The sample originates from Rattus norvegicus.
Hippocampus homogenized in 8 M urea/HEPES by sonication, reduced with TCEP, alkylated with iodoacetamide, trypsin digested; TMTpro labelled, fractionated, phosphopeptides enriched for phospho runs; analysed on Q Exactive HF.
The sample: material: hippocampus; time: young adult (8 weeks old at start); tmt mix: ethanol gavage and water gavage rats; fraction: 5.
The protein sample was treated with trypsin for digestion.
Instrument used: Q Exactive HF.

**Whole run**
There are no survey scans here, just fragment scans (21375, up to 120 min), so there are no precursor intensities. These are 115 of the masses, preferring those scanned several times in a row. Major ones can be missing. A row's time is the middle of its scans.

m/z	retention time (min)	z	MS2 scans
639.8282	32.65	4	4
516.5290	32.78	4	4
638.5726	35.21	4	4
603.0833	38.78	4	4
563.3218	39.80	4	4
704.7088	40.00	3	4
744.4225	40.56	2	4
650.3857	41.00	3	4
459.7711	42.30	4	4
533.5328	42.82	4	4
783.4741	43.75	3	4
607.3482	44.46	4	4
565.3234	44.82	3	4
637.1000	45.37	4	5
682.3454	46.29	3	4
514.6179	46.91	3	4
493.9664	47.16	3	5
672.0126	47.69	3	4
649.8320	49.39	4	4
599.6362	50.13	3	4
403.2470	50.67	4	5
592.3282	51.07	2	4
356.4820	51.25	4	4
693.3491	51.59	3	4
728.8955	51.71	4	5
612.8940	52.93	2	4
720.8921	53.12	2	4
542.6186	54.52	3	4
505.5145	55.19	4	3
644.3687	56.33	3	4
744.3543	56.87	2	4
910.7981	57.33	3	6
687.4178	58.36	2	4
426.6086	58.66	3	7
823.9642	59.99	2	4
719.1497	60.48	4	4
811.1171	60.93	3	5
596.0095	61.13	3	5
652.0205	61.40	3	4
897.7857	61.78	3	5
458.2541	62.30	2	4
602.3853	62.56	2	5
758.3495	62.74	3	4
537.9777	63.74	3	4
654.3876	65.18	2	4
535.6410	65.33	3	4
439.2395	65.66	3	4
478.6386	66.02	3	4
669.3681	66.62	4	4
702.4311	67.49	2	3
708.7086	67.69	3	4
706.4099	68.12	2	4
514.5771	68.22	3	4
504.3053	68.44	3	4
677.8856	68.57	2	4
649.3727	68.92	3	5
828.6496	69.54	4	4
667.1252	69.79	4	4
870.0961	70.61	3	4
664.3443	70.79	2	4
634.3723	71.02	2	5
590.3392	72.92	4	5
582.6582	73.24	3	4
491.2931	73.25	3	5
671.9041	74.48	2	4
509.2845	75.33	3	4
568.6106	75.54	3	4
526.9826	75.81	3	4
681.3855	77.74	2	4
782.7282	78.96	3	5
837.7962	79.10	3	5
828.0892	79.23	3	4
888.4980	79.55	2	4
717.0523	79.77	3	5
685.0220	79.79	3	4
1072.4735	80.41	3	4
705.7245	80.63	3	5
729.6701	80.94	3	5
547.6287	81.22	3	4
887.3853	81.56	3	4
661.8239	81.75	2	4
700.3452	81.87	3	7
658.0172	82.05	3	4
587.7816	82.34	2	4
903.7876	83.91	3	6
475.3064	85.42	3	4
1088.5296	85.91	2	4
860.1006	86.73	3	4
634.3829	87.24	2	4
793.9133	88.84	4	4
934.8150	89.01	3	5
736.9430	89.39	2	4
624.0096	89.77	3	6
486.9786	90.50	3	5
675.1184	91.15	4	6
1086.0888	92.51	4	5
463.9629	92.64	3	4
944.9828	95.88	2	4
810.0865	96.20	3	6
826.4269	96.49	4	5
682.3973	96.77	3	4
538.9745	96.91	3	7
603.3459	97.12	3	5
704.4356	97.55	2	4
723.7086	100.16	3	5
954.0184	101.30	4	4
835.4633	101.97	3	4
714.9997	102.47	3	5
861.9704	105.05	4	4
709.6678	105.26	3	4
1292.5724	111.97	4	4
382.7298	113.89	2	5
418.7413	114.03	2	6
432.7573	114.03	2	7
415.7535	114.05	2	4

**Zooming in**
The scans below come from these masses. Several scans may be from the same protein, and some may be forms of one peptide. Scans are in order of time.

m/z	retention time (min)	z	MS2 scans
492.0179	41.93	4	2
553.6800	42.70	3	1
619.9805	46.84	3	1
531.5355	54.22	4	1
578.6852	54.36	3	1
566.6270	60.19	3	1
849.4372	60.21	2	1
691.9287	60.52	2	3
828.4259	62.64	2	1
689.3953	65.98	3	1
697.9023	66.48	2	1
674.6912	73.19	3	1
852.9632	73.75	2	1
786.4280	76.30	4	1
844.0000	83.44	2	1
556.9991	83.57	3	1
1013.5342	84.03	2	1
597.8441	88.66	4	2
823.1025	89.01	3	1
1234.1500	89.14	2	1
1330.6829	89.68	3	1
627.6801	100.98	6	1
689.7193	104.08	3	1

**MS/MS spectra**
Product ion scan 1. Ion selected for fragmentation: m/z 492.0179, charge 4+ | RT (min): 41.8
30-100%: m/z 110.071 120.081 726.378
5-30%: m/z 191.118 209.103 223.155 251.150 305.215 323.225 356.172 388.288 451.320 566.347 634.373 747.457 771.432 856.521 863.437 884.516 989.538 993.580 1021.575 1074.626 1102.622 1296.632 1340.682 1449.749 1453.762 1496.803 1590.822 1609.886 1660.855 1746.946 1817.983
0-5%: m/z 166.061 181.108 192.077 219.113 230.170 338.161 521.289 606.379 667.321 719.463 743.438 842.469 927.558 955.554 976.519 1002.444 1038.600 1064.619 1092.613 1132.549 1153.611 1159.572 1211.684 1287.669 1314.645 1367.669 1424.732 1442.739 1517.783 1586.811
Potential peptides:
1) (+304.21)-FAHLSELHC(+57.02)DK(+304.21) (0.99)
Peaks accounted for:
m/z 110.071: H immonium
m/z 120.081: F immonium
m/z 181.108: int AH-CO
m/z 209.103: int AH
m/z 223.155: int HL-CO
m/z 251.150: int HL
m/z 305.215: cleaved tag
m/z 451.320: y1
m/z 566.347: y2
m/z 726.378: y3
m/z 863.437: y4
m/z 976.519: y5
m/z 989.538: b6
m/z 1074.626: a7
m/z 1102.622: b7
m/z 1287.669: y8-H2O
m/z 1424.732: y9-H2O
m/z 1442.739: y9

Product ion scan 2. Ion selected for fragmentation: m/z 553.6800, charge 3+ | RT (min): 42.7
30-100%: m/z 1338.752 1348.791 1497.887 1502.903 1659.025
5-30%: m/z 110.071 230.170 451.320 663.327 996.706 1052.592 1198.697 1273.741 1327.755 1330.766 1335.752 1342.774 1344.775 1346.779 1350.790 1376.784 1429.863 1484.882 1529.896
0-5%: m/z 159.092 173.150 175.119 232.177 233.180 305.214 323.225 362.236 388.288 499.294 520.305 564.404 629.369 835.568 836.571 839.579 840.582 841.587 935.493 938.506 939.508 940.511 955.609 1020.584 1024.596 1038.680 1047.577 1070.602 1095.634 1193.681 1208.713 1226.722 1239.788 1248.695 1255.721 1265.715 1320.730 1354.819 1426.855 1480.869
Potential peptides:
1) (+304.21)-GGEDK(+304.21)LK(+304.21) (0.90)
Peaks accounted for:
m/z 305.214: cleaved tag
m/z 362.236: b1
m/z 451.320: y1
m/z 520.305: a3
m/z 564.404: y2
m/z 663.327: b4
m/z 996.706: y3
m/z 1095.634: b5
m/z 1208.713: b6
m/z 1659.025: precursor

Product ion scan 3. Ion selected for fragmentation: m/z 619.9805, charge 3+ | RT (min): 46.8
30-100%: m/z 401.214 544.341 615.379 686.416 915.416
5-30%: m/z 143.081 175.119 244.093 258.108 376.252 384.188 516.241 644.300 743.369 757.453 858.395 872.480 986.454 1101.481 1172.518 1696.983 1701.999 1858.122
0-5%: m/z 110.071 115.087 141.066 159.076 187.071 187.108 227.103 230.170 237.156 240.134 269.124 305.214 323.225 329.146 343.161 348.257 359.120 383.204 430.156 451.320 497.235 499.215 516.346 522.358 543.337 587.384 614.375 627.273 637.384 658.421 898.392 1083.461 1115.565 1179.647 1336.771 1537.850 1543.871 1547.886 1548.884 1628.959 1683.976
Potential peptides:
1) (+304.21)-APAAAADAGDVQDPER (0.99)
Peaks accounted for:
m/z 115.087: int AA-CO
m/z 143.081: int AA
m/z 159.076: int AD-CO
m/z 175.119: y1
m/z 187.071: int AD
m/z 227.103: int PE
m/z 240.134: int PAA
m/z 244.093: int QD
m/z 258.108: int AAD
m/z 305.214: cleaved tag
m/z 329.146: int AAAD
m/z 343.161: int DVQ
m/z 348.257: a1
m/z 359.120: int DAGD
m/z 376.252: b1
m/z 383.204: y3-H2O
m/z 384.188: y3-NH3
m/z 401.214: y3
m/z 497.235: int PAAAAD
m/z 499.215: y4-NH3
m/z 516.241: y4
m/z 516.346: a3
m/z 544.341: b3
m/z 587.384: a4
m/z 615.379: b4
m/z 627.273: y5-NH3
m/z 644.300: y5
m/z 658.421: a5
m/z 686.416: b5
m/z 743.369: y6
m/z 757.453: b6
m/z 858.395: y7
m/z 872.480: b7
m/z 898.392: y8-NH3
m/z 915.416: y8
m/z 986.454: y9
m/z 1083.461: y10-H2O
m/z 1101.481: y10
m/z 1115.565: b10
m/z 1172.518: y11

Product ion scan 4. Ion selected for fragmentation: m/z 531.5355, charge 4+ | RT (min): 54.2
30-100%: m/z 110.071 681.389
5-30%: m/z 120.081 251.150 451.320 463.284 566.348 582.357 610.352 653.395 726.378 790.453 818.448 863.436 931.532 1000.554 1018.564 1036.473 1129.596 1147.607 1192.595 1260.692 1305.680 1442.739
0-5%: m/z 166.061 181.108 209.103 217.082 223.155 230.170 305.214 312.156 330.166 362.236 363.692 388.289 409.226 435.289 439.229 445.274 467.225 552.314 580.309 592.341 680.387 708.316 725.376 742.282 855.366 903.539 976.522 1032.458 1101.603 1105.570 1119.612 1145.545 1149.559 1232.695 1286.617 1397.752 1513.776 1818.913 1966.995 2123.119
Against scan 1, the neutral mass is about 158.07 Da heavier. The peaks in common include scan 1's y1, y2, y3, y4, y5 and y9. Shifted by that mass: scan 1's b6 to 1147.607 (b8 here), b7 to 1260.692 (b9 here).
Potential peptides:
1) (+304.21)-GTFAHLSELHC(+57.02)DK(+304.21) (0.99)
Peaks accounted for:
m/z 110.071: H immonium
m/z 120.081: F immonium
m/z 181.108: int AH-CO
m/z 209.103: int AH
m/z 217.082: int SE
m/z 223.155: int HL-CO
m/z 251.150: int HL
m/z 305.214: cleaved tag
m/z 312.156: int LSE-H2O
m/z 330.166: int LSE
m/z 362.236: b1
m/z 363.692: y3^2
m/z 435.289: a2
m/z 445.274: b2-H2O
m/z 451.320: y1
m/z 463.284: b2
m/z 467.225: int HLSE
m/z 566.348: y2
m/z 582.357: a3
m/z 592.341: b3-H2O
m/z 610.352: b3
m/z 653.395: a4
m/z 681.389: b4
m/z 726.378: y3
m/z 790.453: a5
m/z 818.448: b5
m/z 863.436: y4
m/z 903.539: a6
m/z 931.532: b6
m/z 976.522: y5
m/z 1000.554: b7-H2O
m/z 1018.564: b7
m/z 1105.570: y6
m/z 1119.612: a8
m/z 1129.596: b8-H2O
m/z 1147.607: b8
m/z 1192.595: y7
m/z 1232.695: a9
m/z 1260.692: b9
m/z 1305.680: y8
m/z 1397.752: b10
m/z 1442.739: y9
m/z 1513.776: y10
m/z 2123.119: precursor

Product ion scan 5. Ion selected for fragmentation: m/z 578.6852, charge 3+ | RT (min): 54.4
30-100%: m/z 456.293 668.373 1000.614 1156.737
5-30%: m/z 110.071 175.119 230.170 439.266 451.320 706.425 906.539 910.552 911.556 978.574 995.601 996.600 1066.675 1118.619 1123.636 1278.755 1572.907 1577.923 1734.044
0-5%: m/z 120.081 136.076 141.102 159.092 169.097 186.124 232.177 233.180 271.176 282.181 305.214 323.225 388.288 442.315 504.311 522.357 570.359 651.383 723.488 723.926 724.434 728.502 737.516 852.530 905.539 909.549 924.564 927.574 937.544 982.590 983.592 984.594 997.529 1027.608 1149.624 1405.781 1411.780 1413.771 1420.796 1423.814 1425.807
Potential peptides:
1) (+304.21)-K(+304.21)TLDPDPAIR (0.99)
Peaks accounted for:
m/z 175.119: y1
m/z 271.176: y2-NH3
m/z 282.181: int PAI
m/z 305.214: cleaved tag
m/z 439.266: y4-NH3
m/z 456.293: y4
m/z 668.373: y6
m/z 723.926: b8^2
m/z 724.434: b8^2 iso1
m/z 737.516: b1
m/z 997.529: y9
m/z 1066.675: b4
m/z 1278.755: b6
m/z 1734.044: precursor

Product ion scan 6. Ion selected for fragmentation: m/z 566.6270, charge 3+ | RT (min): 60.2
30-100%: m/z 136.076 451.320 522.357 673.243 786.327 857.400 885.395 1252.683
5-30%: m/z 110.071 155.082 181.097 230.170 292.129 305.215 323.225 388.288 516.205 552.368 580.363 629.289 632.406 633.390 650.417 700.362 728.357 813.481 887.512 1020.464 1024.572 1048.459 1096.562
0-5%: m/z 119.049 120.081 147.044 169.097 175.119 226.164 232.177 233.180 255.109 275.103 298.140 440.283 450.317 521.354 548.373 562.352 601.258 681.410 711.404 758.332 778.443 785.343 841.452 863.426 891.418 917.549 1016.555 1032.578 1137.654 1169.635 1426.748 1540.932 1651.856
Potential peptides:
1) (+42.01)-DDREDLVYQAK(+304.21) (0.99)
Peaks accounted for:
m/z 136.076: Y immonium
m/z 226.164: y1^2
m/z 292.129: int YQ
m/z 305.215: cleaved tag
m/z 451.320: y1
m/z 516.205: int DRED
m/z 522.357: y2
m/z 632.406: y3-H2O
m/z 633.390: y3-NH3
m/z 650.417: y3
m/z 673.243: b5
m/z 758.332: a6
m/z 786.327: b6
m/z 813.481: y4
m/z 857.400: a7
m/z 885.395: b7
m/z 1020.464: a8
m/z 1048.459: b8
m/z 1252.683: y8-NH3

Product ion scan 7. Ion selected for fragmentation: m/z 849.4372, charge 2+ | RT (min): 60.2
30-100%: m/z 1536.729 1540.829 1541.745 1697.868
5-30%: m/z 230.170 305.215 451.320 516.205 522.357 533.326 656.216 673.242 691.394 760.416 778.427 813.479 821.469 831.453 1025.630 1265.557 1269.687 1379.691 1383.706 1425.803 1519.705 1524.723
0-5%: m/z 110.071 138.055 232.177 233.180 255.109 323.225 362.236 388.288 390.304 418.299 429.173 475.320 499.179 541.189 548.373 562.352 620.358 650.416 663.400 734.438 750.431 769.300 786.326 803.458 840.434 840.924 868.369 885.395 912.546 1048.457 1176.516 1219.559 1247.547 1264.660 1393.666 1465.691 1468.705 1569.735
The same neutral mass as scan 6, at another charge and at about the same time. Recurring here: scan 6's b5, b6, b7, b8, y1, y2, y3 and y4.
Potential peptides:
1) (+42.01)-DDREDLVYQAK(+304.21) (0.99)
Peaks accounted for:
m/z 305.215: cleaved tag
m/z 429.173: b3
m/z 451.320: y1
m/z 516.205: int DRED
m/z 522.357: y2
m/z 541.189: b4-NH3
m/z 650.416: y3
m/z 656.216: b5-NH3
m/z 673.242: b5
m/z 769.300: b6-NH3
m/z 786.326: b6
m/z 813.479: y4
m/z 840.434: precursor-H2O^2
m/z 840.924: precursor-NH3^2
m/z 868.369: b7-NH3
m/z 885.395: b7
m/z 912.546: y5
m/z 1025.630: y6
m/z 1048.457: b8
m/z 1176.516: b9
m/z 1219.559: a10
m/z 1247.547: b10
m/z 1425.803: y9
m/z 1540.829: y10
m/z 1697.868: precursor

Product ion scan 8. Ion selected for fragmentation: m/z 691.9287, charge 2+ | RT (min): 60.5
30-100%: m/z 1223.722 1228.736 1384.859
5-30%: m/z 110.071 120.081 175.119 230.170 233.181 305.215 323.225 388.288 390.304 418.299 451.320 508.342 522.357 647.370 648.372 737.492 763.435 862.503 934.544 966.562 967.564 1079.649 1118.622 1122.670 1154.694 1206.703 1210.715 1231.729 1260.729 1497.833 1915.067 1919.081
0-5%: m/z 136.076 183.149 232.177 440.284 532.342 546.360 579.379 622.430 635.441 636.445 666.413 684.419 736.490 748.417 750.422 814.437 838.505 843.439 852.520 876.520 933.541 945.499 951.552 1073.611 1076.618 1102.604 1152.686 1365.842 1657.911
Potential peptides:
1) (+304.21)-INDTIAK(+304.21) (0.99)
Peaks accounted for:
m/z 305.215: cleaved tag
m/z 390.304: a1
m/z 418.299: b1
m/z 451.320: y1
m/z 522.357: y2
m/z 532.342: b2
m/z 635.441: y3
m/z 647.370: b3
m/z 736.490: y4
m/z 748.417: b4

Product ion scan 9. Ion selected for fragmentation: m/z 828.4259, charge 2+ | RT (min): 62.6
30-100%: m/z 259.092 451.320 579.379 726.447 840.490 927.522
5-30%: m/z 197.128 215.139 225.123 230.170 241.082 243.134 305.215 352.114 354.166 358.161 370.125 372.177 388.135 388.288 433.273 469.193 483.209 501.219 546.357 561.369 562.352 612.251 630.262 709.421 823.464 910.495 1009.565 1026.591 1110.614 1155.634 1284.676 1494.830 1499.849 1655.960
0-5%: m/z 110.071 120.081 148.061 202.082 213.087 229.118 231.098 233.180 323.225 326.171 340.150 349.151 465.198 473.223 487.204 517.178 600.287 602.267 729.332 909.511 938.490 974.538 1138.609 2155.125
Potential peptides:
1) ELEEEVSNFQK(+304.21) (0.99)
Peaks accounted for:
m/z 120.081: F immonium
m/z 202.082: int SN
m/z 215.139: a2
m/z 225.123: b2-H2O
m/z 229.118: int EV
m/z 231.098: int EE-CO
m/z 241.082: int EE-H2O
m/z 243.134: b2
m/z 259.092: int EE
m/z 305.215: cleaved tag
m/z 340.150: int EEV-H2O
m/z 349.151: int SNF
m/z 354.166: b3-H2O
m/z 358.161: int EEV
m/z 370.125: int EEE-H2O
m/z 372.177: b3
m/z 388.135: int EEE
m/z 451.320: y1
m/z 473.223: a4
m/z 483.209: b4-H2O
m/z 487.204: int EEEV
m/z 501.219: b4
m/z 561.369: y2-H2O
m/z 562.352: y2-NH3
m/z 579.379: y2
m/z 602.267: a5
m/z 612.251: b5-H2O
m/z 630.262: b5
m/z 709.421: y3-NH3
m/z 726.447: y3
m/z 729.332: b6
m/z 823.464: y4-NH3
m/z 840.490: y4
m/z 909.511: y5-H2O
m/z 910.495: y5-NH3
m/z 927.522: y5
m/z 1009.565: y6-NH3
m/z 1026.591: y6
m/z 1138.609: y7-NH3
m/z 1155.634: y7
m/z 1284.676: y8

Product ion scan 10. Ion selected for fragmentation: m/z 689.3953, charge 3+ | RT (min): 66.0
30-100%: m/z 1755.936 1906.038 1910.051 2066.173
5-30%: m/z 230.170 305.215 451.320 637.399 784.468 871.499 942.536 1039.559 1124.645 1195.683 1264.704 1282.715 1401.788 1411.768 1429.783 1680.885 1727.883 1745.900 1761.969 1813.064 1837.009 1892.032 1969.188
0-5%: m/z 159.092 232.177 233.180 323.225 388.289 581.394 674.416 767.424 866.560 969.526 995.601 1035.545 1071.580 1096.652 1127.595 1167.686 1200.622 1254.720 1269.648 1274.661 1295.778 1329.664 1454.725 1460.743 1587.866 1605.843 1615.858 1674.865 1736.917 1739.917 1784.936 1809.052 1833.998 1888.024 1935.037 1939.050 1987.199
Potential peptides:
1) (+304.21)-K(+304.21)EEEASFWK(+304.21) (0.99)
Peaks accounted for:
m/z 159.092: W immonium
m/z 305.215: cleaved tag
m/z 451.320: y1
m/z 637.399: y2
m/z 784.468: y3
m/z 866.560: b2
m/z 871.499: y4
m/z 942.536: y5
m/z 995.601: b3
m/z 1071.580: y6
m/z 1096.652: a4
m/z 1124.645: b4
m/z 1167.686: a5
m/z 1195.683: b5
m/z 1200.622: y7
m/z 1254.720: a6
m/z 1264.704: b6-H2O
m/z 1282.715: b6
m/z 1329.664: y8
m/z 1401.788: a7
m/z 1411.768: b7-H2O
m/z 1429.783: b7
m/z 1587.866: a8
m/z 1615.858: b8
m/z 2066.173: precursor

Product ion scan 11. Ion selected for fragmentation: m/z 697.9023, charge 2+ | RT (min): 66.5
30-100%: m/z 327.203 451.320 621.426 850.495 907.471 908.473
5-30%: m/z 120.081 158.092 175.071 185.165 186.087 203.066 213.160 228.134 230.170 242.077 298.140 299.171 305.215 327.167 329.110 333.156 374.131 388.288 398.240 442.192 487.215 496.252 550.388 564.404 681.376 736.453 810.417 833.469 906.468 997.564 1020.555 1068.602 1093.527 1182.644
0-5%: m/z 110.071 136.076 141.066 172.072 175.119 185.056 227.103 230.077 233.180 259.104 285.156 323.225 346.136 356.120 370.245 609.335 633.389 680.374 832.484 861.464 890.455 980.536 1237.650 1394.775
Potential peptides:
1) VINAFNDGLK(+304.21) (0.99)
Peaks accounted for:
m/z 120.081: F immonium
m/z 158.092: int NA-CO
m/z 185.165: a2
m/z 186.087: int NA
m/z 213.160: b2
m/z 228.134: int IN
m/z 230.077: int ND
m/z 299.171: int INA
m/z 305.215: cleaved tag
m/z 327.203: b3
m/z 333.156: int NAF
m/z 370.245: a4
m/z 398.240: b4
m/z 451.320: y1
m/z 564.404: y2
m/z 621.426: y3
m/z 736.453: y4
m/z 832.484: y5-H2O
m/z 833.469: y5-NH3
m/z 850.495: y5
m/z 980.536: y6-NH3
m/z 997.564: y6
m/z 1068.602: y7
m/z 1182.644: y8

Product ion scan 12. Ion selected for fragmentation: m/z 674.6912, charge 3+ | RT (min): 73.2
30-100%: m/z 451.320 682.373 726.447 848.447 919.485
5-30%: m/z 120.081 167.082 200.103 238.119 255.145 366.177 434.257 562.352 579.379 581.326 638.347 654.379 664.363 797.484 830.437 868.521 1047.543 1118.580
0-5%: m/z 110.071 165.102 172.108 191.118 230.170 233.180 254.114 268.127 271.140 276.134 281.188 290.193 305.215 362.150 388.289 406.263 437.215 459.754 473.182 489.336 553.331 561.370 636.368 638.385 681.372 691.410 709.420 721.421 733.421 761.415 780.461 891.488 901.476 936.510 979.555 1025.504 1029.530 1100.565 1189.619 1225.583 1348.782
Potential peptides:
1) (+304.21)-EFTP(+15.99)C(+57.02)AQAAFQK(+304.21) (0.60)
Peaks accounted for:
m/z 120.081: F immonium
m/z 172.108: int AQ-CO
m/z 200.103: int AQ
m/z 271.140: int AQA
m/z 276.134: int FQ
m/z 290.193: y2^2
m/z 305.215: cleaved tag
m/z 406.263: a1
m/z 434.257: b1
m/z 451.320: y1
m/z 473.182: int P(+15.99)C(+57.02)AQ
m/z 553.331: a2
m/z 561.370: y2-H2O
m/z 562.352: y2-NH3
m/z 579.379: y2
m/z 581.326: b2
m/z 654.379: a3
m/z 664.363: b3-H2O
m/z 682.373: b3
m/z 709.420: y3-NH3
m/z 726.447: y3
m/z 780.461: y4-NH3
m/z 797.484: y4
m/z 868.521: y5
m/z 979.555: y6-NH3
m/z 1225.583: b8

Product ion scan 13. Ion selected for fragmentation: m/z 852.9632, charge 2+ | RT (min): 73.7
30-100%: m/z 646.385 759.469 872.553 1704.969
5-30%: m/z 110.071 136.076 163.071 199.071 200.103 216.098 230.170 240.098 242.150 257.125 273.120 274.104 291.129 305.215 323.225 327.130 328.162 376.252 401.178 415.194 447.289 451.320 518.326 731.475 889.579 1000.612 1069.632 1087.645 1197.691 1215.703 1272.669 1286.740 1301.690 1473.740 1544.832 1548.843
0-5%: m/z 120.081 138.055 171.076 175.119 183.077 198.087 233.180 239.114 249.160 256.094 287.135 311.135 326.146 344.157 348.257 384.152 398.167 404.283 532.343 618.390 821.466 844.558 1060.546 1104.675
Potential peptides:
1) (+304.21)-AAAQLLQSQAQQSG (0.99)
Peaks accounted for:
m/z 163.071: y2
m/z 198.087: int QS-H2O
m/z 200.103: int AQ
m/z 216.098: int QS
m/z 242.150: int QL
m/z 257.125: int QQ
m/z 273.120: y3-H2O
m/z 274.104: y3-NH3
m/z 287.135: int SQA
m/z 291.129: y3
m/z 305.215: cleaved tag
m/z 326.146: int QSQ-H2O
m/z 328.162: int QAQ
m/z 344.157: int QSQ
m/z 348.257: a1
m/z 376.252: b1
m/z 401.178: y4-H2O
m/z 415.194: int QSQA
m/z 447.289: b2
m/z 518.326: b3
m/z 618.390: a4
m/z 646.385: b4
m/z 731.475: a5
m/z 759.469: b5
m/z 844.558: a6
m/z 872.553: b6
m/z 1000.612: b7
m/z 1069.632: b8-H2O
m/z 1087.645: b8
m/z 1197.691: b9-H2O
m/z 1215.703: b9
m/z 1286.740: b10

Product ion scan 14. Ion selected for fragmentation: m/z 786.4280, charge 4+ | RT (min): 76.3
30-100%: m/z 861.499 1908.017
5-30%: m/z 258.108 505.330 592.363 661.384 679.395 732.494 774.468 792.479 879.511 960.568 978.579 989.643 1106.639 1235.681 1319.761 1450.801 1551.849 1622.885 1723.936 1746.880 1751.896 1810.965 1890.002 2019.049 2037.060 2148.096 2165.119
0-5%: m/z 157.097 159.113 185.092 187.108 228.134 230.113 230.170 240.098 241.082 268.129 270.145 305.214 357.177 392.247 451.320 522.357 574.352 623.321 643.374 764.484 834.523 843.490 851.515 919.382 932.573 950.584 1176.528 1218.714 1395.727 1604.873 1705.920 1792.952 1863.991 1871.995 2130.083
Potential peptides:
1) (+304.21)-SISSLSVQEPSTATMTNDTRPLAK(+304.21) (0.99)
Peaks accounted for:
m/z 157.097: int PS-CO
m/z 159.113: int SV-CO
m/z 185.092: int PS
m/z 187.108: int SV
m/z 228.134: int VQ
m/z 230.113: int QE-CO
m/z 240.098: int QE-H2O
m/z 258.108: int QE
m/z 305.214: cleaved tag
m/z 357.177: int VQE
m/z 392.247: b1
m/z 451.320: y1
m/z 505.330: b2
m/z 522.357: y2
m/z 574.352: b3-H2O
m/z 592.363: b3
m/z 661.384: b4-H2O
m/z 679.395: b4
m/z 732.494: y4
m/z 764.484: a5
m/z 774.468: b5-H2O
m/z 792.479: b5
m/z 851.515: a6
m/z 861.499: b6-H2O
m/z 879.511: b6
m/z 950.584: a7
m/z 960.568: b7-H2O
m/z 978.579: b7
m/z 989.643: y6
m/z 1106.639: b8
m/z 1218.714: y8
m/z 1235.681: b9
m/z 1319.761: y9
m/z 1450.801: y10
m/z 1551.849: y11
m/z 1604.873: y12-H2O
m/z 1622.885: y12
m/z 1705.920: y13-H2O
m/z 1723.936: y13
m/z 1792.952: y14-H2O
m/z 1810.965: y14
m/z 1890.002: y15-H2O
m/z 1908.017: y15
m/z 2019.049: y16-H2O
m/z 2037.060: y16
m/z 2148.096: y17-NH3
m/z 2165.119: y17

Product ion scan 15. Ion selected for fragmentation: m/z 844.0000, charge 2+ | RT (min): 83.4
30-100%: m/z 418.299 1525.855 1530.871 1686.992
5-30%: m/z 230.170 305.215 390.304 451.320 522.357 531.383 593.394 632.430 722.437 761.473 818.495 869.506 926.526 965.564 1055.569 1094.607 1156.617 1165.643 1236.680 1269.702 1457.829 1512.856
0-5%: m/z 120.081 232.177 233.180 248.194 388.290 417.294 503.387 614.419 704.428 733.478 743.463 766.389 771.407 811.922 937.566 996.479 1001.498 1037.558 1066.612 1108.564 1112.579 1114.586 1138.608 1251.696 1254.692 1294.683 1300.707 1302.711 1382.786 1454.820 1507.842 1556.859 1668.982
Potential peptides:
1) (+304.21)-IITEGFEAAK(+304.21) (0.99)
Peaks accounted for:
m/z 120.081: F immonium
m/z 305.215: cleaved tag
m/z 390.304: a1
m/z 418.299: b1
m/z 451.320: y1
m/z 503.387: a2
m/z 522.357: y2
m/z 531.383: b2
m/z 593.394: y3
m/z 614.419: b3-H2O
m/z 632.430: b3
m/z 704.428: y4-H2O
m/z 722.437: y4
m/z 733.478: a4
m/z 743.463: b4-H2O
m/z 761.473: b4
m/z 818.495: b5
m/z 869.506: y5
m/z 926.526: y6
m/z 937.566: a6
m/z 965.564: b6
m/z 1037.558: y7-H2O
m/z 1055.569: y7
m/z 1066.612: a7
m/z 1094.607: b7
m/z 1138.608: y8-H2O
m/z 1156.617: y8
m/z 1165.643: b8
m/z 1236.680: b9
m/z 1251.696: y9-H2O
m/z 1269.702: y9
m/z 1686.992: precursor

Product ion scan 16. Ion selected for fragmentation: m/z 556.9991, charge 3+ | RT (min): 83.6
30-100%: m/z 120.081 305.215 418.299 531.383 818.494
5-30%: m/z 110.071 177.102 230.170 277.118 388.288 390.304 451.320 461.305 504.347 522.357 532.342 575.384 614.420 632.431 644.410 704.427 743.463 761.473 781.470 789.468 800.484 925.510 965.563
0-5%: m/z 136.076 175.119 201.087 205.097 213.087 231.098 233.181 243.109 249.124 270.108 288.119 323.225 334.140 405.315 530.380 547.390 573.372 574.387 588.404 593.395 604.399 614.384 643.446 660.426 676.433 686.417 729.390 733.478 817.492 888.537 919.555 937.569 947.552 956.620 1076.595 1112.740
Against scan 15, this peptide measures about 18.01 Da lighter. Shared peaks include scan 15's b2, b3, b4, b5, b6, y1, y2 and y3. Shifted by that mass: that scan's b7 to 1076.595, y4 to 704.427.
Potential peptides:
1) (+304.21)-IITEGFE(-18.01)AAK(+304.21) (0.90)
Peaks accounted for:
m/z 120.081: F immonium
m/z 177.102: int GF-CO
m/z 205.097: int GF
m/z 213.087: int TE-H2O
m/z 231.098: int TE
m/z 270.108: int TEG-H2O
m/z 288.119: int TEG
m/z 305.215: cleaved tag
m/z 334.140: int EGF
m/z 390.304: a1
m/z 418.299: b1
m/z 451.320: y1
m/z 504.347: y2-H2O
m/z 522.357: y2
m/z 531.383: b2
m/z 575.384: y3-H2O
m/z 593.395: y3
m/z 614.420: b3-H2O
m/z 632.431: b3
m/z 686.417: y4-H2O
m/z 704.427: y4
m/z 733.478: a4
m/z 743.463: b4-H2O
m/z 761.473: b4
m/z 800.484: b5-H2O
m/z 818.494: b5
m/z 937.569: a6
m/z 947.552: b6-H2O
m/z 965.563: b6
m/z 1076.595: b7

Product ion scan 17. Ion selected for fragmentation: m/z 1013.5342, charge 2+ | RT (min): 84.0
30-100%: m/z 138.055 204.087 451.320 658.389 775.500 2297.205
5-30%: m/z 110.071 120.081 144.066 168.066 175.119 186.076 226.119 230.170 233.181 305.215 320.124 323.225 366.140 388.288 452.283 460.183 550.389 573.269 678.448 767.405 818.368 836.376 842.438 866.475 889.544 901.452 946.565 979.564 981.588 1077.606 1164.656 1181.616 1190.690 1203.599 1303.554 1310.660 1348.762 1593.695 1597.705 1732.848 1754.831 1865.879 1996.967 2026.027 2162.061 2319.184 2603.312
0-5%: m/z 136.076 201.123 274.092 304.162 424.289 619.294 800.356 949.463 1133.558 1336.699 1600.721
Potential peptides:
1) FGDLSSASAIMGNPQVK(+304.21) (0.99)
Peaks accounted for:
m/z 120.081: F immonium
m/z 305.215: cleaved tag
m/z 320.124: b3
m/z 451.320: y1
m/z 550.389: y2
m/z 678.448: y3
m/z 775.500: y4
m/z 818.368: b9-H2O
m/z 836.376: b9
m/z 889.544: y5
m/z 946.565: y6
m/z 949.463: b10
m/z 1077.606: y7
m/z 1190.690: y8
m/z 1348.762: y10

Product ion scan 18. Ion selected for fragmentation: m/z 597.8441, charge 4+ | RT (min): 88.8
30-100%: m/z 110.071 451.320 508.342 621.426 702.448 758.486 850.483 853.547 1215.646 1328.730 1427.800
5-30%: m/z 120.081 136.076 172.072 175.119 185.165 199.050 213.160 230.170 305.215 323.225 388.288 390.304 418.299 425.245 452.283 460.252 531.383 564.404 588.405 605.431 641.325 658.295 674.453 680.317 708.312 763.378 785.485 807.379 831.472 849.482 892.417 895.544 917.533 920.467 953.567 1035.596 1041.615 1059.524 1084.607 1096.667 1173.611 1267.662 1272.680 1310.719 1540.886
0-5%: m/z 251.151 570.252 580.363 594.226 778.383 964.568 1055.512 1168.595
Potential peptides:
1) (+304.21)-LLGNM(+15.99)IVIMMGHHLGK(+304.21) (0.99)
Peaks accounted for:
m/z 110.071: H immonium
m/z 172.072: int GN
m/z 185.165: int IV-CO
m/z 213.160: int IV
m/z 251.151: int HL
m/z 305.215: cleaved tag
m/z 390.304: a1
m/z 418.299: b1
m/z 451.320: y1
m/z 508.342: y2
m/z 531.383: b2
m/z 588.405: b3
m/z 621.426: y3
m/z 674.453: a4
m/z 702.448: b4
m/z 758.486: y4
m/z 785.485: b5-CH4SO
m/z 831.472: b5-H2O
m/z 849.482: b5
m/z 895.544: y5

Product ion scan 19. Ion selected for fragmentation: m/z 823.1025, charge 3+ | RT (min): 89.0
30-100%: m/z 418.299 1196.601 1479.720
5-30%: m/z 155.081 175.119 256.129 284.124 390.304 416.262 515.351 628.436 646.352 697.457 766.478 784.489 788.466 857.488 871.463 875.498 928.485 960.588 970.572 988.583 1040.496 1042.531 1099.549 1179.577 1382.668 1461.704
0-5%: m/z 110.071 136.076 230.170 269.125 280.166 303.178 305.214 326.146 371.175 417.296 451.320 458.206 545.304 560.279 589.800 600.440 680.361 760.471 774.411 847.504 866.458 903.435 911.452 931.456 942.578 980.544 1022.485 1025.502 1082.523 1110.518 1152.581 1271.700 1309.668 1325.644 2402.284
Potential peptides:
1) (+304.21)-LPLC(+57.02)SLPGEPGNGPQTELQR (0.99)
Peaks accounted for:
m/z 155.081: int PG
m/z 175.119: y1
m/z 269.125: int PGN
m/z 284.124: int PGE
m/z 303.178: y2
m/z 305.214: cleaved tag
m/z 326.146: int PGNG
m/z 371.175: int PLC(+57.02)
m/z 390.304: a1
m/z 416.262: y3
m/z 418.299: b1
m/z 458.206: int PLC(+57.02)S
m/z 515.351: b2
m/z 545.304: y4
m/z 589.800: y11-H2O^2
m/z 600.440: a3
m/z 628.436: b3
m/z 646.352: y5
m/z 760.471: a4
m/z 774.411: y6
m/z 788.466: b4
m/z 847.504: a5
m/z 857.488: b5-H2O
m/z 871.463: y7
m/z 875.498: b5
m/z 911.452: y8-NH3
m/z 928.485: y8
m/z 960.588: a6
m/z 970.572: b6-H2O
m/z 988.583: b6
m/z 1025.502: y19^2
m/z 1042.531: y9
m/z 1082.523: y10-NH3
m/z 1099.549: y10
m/z 1179.577: y11-NH3
m/z 1196.601: y11
m/z 1271.700: b9
m/z 1325.644: y12
m/z 1382.668: y13
m/z 1461.704: y14-H2O
m/z 1479.720: y14

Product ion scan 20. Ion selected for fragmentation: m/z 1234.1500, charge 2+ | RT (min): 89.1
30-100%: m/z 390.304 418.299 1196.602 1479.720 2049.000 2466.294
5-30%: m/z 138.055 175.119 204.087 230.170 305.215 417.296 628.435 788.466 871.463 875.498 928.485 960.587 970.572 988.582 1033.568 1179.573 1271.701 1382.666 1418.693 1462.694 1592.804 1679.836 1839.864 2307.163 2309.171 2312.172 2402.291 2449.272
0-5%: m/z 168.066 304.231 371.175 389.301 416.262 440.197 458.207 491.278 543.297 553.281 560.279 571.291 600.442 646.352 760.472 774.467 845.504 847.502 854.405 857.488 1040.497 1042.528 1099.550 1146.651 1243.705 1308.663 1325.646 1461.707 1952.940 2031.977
Same neutral mass as scan 19, in a different charge state and at about the same time. The peaks in common include that scan's y7, y8, y9, y10, y11, y12, y13 and y14.
Potential peptides:
1) (+304.21)-LPLC(+57.02)SLPGEPGNGPQTELQR (0.99)
Peaks accounted for:
m/z 175.119: y1
m/z 305.215: cleaved tag
m/z 371.175: int PLC(+57.02)
m/z 390.304: a1
m/z 416.262: y3
m/z 418.299: b1
m/z 458.207: int PLC(+57.02)S
m/z 571.291: int PLC(+57.02)SL
m/z 600.442: a3
m/z 628.435: b3
m/z 646.352: y5
m/z 760.472: a4
m/z 788.466: b4
m/z 847.502: a5
m/z 857.488: b5-H2O
m/z 871.463: y7
m/z 875.498: b5
m/z 928.485: y8
m/z 960.587: a6
m/z 970.572: b6-H2O
m/z 988.582: b6
m/z 1042.528: y9
m/z 1099.550: y10
m/z 1179.573: y11-NH3
m/z 1196.602: y11
m/z 1243.705: a9
m/z 1271.701: b9
m/z 1325.646: y12
m/z 1382.666: y13
m/z 1461.707: y14-H2O
m/z 1462.694: y14-NH3
m/z 1479.720: y14
m/z 1592.804: y15
m/z 1679.836: y16
m/z 1839.864: y17
m/z 1952.940: y18
m/z 2031.977: y19-H2O

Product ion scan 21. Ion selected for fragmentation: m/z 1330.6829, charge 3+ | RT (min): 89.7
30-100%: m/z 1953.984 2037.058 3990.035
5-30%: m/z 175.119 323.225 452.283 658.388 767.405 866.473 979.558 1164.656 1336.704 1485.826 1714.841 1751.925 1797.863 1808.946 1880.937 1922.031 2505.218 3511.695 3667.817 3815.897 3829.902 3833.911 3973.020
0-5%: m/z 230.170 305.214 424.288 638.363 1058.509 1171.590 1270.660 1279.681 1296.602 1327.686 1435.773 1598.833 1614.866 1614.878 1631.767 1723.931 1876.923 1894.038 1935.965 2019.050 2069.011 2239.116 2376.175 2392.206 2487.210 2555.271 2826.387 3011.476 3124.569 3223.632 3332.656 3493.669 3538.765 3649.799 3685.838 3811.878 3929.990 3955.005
Potential peptides: none found

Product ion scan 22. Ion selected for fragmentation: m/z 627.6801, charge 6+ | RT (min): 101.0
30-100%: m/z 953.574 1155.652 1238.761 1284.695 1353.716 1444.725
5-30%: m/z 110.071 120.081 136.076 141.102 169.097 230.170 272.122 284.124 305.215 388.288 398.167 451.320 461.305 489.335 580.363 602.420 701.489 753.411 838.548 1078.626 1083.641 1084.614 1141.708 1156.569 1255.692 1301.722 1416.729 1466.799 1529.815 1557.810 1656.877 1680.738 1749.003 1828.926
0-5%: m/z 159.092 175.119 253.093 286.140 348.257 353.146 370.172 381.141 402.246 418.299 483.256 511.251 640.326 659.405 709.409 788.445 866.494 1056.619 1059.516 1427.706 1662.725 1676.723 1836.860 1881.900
Potential peptides:
1) (+304.21)-LALVHDMAEC(+57.02)IVGDIAPADNIPK(+304.21)EEK(+304.21) (0.99)
Peaks accounted for:
m/z 110.071: H immonium
m/z 141.102: int AP-CO
m/z 169.097: int AP
m/z 253.093: int HD
m/z 272.122: int VGD
m/z 284.124: int PAD
m/z 286.140: int GDI
m/z 305.215: cleaved tag
m/z 398.167: int PADN
m/z 418.299: b1
m/z 451.320: y1
m/z 489.335: b2
m/z 511.251: int PADNI
m/z 580.363: y2
m/z 602.420: b3
m/z 659.405: int PK(+304.21)E
m/z 701.489: b4
m/z 709.409: y3
m/z 788.445: int PK(+304.21)EE
m/z 838.548: b5
m/z 866.494: y10-NH3^2
m/z 953.574: b6
m/z 1056.619: a7
m/z 1084.614: b7
m/z 1141.708: y4
m/z 1155.652: b8
m/z 1238.761: y5
m/z 1284.695: b9
m/z 1416.729: a10
m/z 1444.725: b10
m/z 1529.815: a11
m/z 1557.810: b11
m/z 1656.877: b12
m/z 1749.003: y10
m/z 1828.926: b14

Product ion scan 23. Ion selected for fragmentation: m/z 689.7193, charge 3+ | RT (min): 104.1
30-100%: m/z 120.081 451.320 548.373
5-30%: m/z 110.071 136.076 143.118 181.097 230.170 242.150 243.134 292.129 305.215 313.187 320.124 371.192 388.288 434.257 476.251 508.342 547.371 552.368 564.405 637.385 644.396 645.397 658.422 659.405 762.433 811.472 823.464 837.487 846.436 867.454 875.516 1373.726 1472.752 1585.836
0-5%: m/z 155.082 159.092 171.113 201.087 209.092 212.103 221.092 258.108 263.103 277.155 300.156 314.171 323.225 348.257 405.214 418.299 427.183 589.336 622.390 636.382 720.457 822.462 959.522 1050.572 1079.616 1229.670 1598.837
Potential peptides:
1) YGALALQEIFDGIQPK(+304.21) (0.99)
Peaks accounted for:
m/z 120.081: F immonium
m/z 136.076: Y immonium
m/z 143.118: int GI-CO
m/z 171.113: int GI
m/z 221.092: b2
m/z 242.150: int LQ
m/z 243.134: int EI
m/z 258.108: int QE
m/z 263.103: int FD
m/z 292.129: b3
m/z 305.215: cleaved tag
m/z 313.187: int ALQ
m/z 320.124: int FDG
m/z 371.192: int LQE
m/z 405.214: b4
m/z 451.320: y1
m/z 476.251: b5
m/z 548.373: y2
m/z 589.336: b6
m/z 658.422: y3-H2O
m/z 659.405: y3-NH3
m/z 823.464: y12-NH3^2
m/z 846.436: b8
m/z 959.522: b9
m/z 1598.837: b15-H2O

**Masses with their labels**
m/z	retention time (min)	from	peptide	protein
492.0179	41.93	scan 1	(+304.21)-FAHLSELHC(+57.02)DK(+304.21)	Hemoglobin subunit beta-2 (P11517) (or a close relative)
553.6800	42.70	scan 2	(+304.21)-GGEDK(+304.21)LK(+304.21)	Ywhae
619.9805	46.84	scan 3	(+304.21)-APAAAADAGDVQDPER	C19h1orf198
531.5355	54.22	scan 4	(+304.21)-GTFAHLSELHC(+57.02)DK(+304.21)	Hemoglobin subunit beta-2 (P11517) (or a close relative)
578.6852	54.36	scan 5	(+304.21)-K(+304.21)TLDPDPAIR	Cse1l
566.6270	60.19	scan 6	(+42.01)-DDREDLVYQAK(+304.21)	Ywhae
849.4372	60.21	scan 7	(+42.01)-DDREDLVYQAK(+304.21)	Ywhae
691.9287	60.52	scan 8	(+304.21)-INDTIAK(+304.21)	C2cd5
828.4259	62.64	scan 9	ELEEEVSNFQK(+304.21)	Septin11
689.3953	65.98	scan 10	(+304.21)-K(+304.21)EEEASFWK(+304.21)	C19h1orf198
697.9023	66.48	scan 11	VINAFNDGLK(+304.21)	Hemoglobin subunit beta-2 (P11517) (or a close relative)
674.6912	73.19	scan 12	(+304.21)-EFTP(+15.99)C(+57.02)AQAAFQK(+304.21) (uncertain)	Hemoglobin subunit beta-2 (P11517) (or a close relative), if the peptide is right
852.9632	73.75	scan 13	(+304.21)-AAAQLLQSQAQQSG	Septin11
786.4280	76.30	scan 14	(+304.21)-SISSLSVQEPSTATMTNDTRPLAK(+304.21)	C19h1orf198
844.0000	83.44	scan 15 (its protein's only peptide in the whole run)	(+304.21)-IITEGFEAAK(+304.21)	Cct6a (rests on one peptide)
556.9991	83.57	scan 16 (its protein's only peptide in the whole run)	(+304.21)-IITEGFE(-18.01)AAK(+304.21)	Cct6a (rests on one peptide)
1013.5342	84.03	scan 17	FGDLSSASAIMGNPQVK(+304.21)	Hemoglobin subunit beta-2 (P11517) (or a close relative)
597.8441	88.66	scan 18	(+304.21)-LLGNM(+15.99)IVIMMGHHLGK(+304.21)	a variant or close relative of Hemoglobin subunit beta-2 (P11517)
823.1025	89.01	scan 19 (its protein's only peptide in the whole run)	(+304.21)-LPLC(+57.02)SLPGEPGNGPQTELQR	Atxn7l3b (rests on one peptide)
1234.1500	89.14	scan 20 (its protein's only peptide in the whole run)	(+304.21)-LPLC(+57.02)SLPGEPGNGPQTELQR	Atxn7l3b (rests on one peptide)
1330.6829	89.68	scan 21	unassigned	-
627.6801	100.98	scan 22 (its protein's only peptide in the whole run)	(+304.21)-LALVHDMAEC(+57.02)IVGDIAPADNIPK(+304.21)EEK(+304.21)	Hddc2 (rests on one peptide)
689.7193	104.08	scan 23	YGALALQEIFDGIQPK(+304.21)	Cse1l

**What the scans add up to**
- Scans 1, 4, 11, 17 and 18: 5 peptides of Hemoglobin subunit beta-2 (P11517) or of its close relatives. Scan 12 may belong here too.
- Scans 2, 6 and 7: 2 peptides of 14-3-3 protein epsilon (Ywhae, P62260). These scans cover residues 2-12 and 74-80 of its 255 residues.
- Scans 3, 10 and 14: 3 peptides of Similar to human chromosome 1 open reading frame 198 (C19h1orf198, D3ZY47). These scans cover residues 79-94, 135-158 and 185-193 of its 324 residues.
- Scans 5 and 23: 2 peptides of Exportin-2 (Cse1l, A0ABK0L107). These scans cover residues 17-26 and 801-816 of its 978 residues.
- Scans 9 and 13: 2 peptides of Septin-11 (Septin11, B3GNI6). These scans cover residues 387-397 and 400-413 of its 431 residues.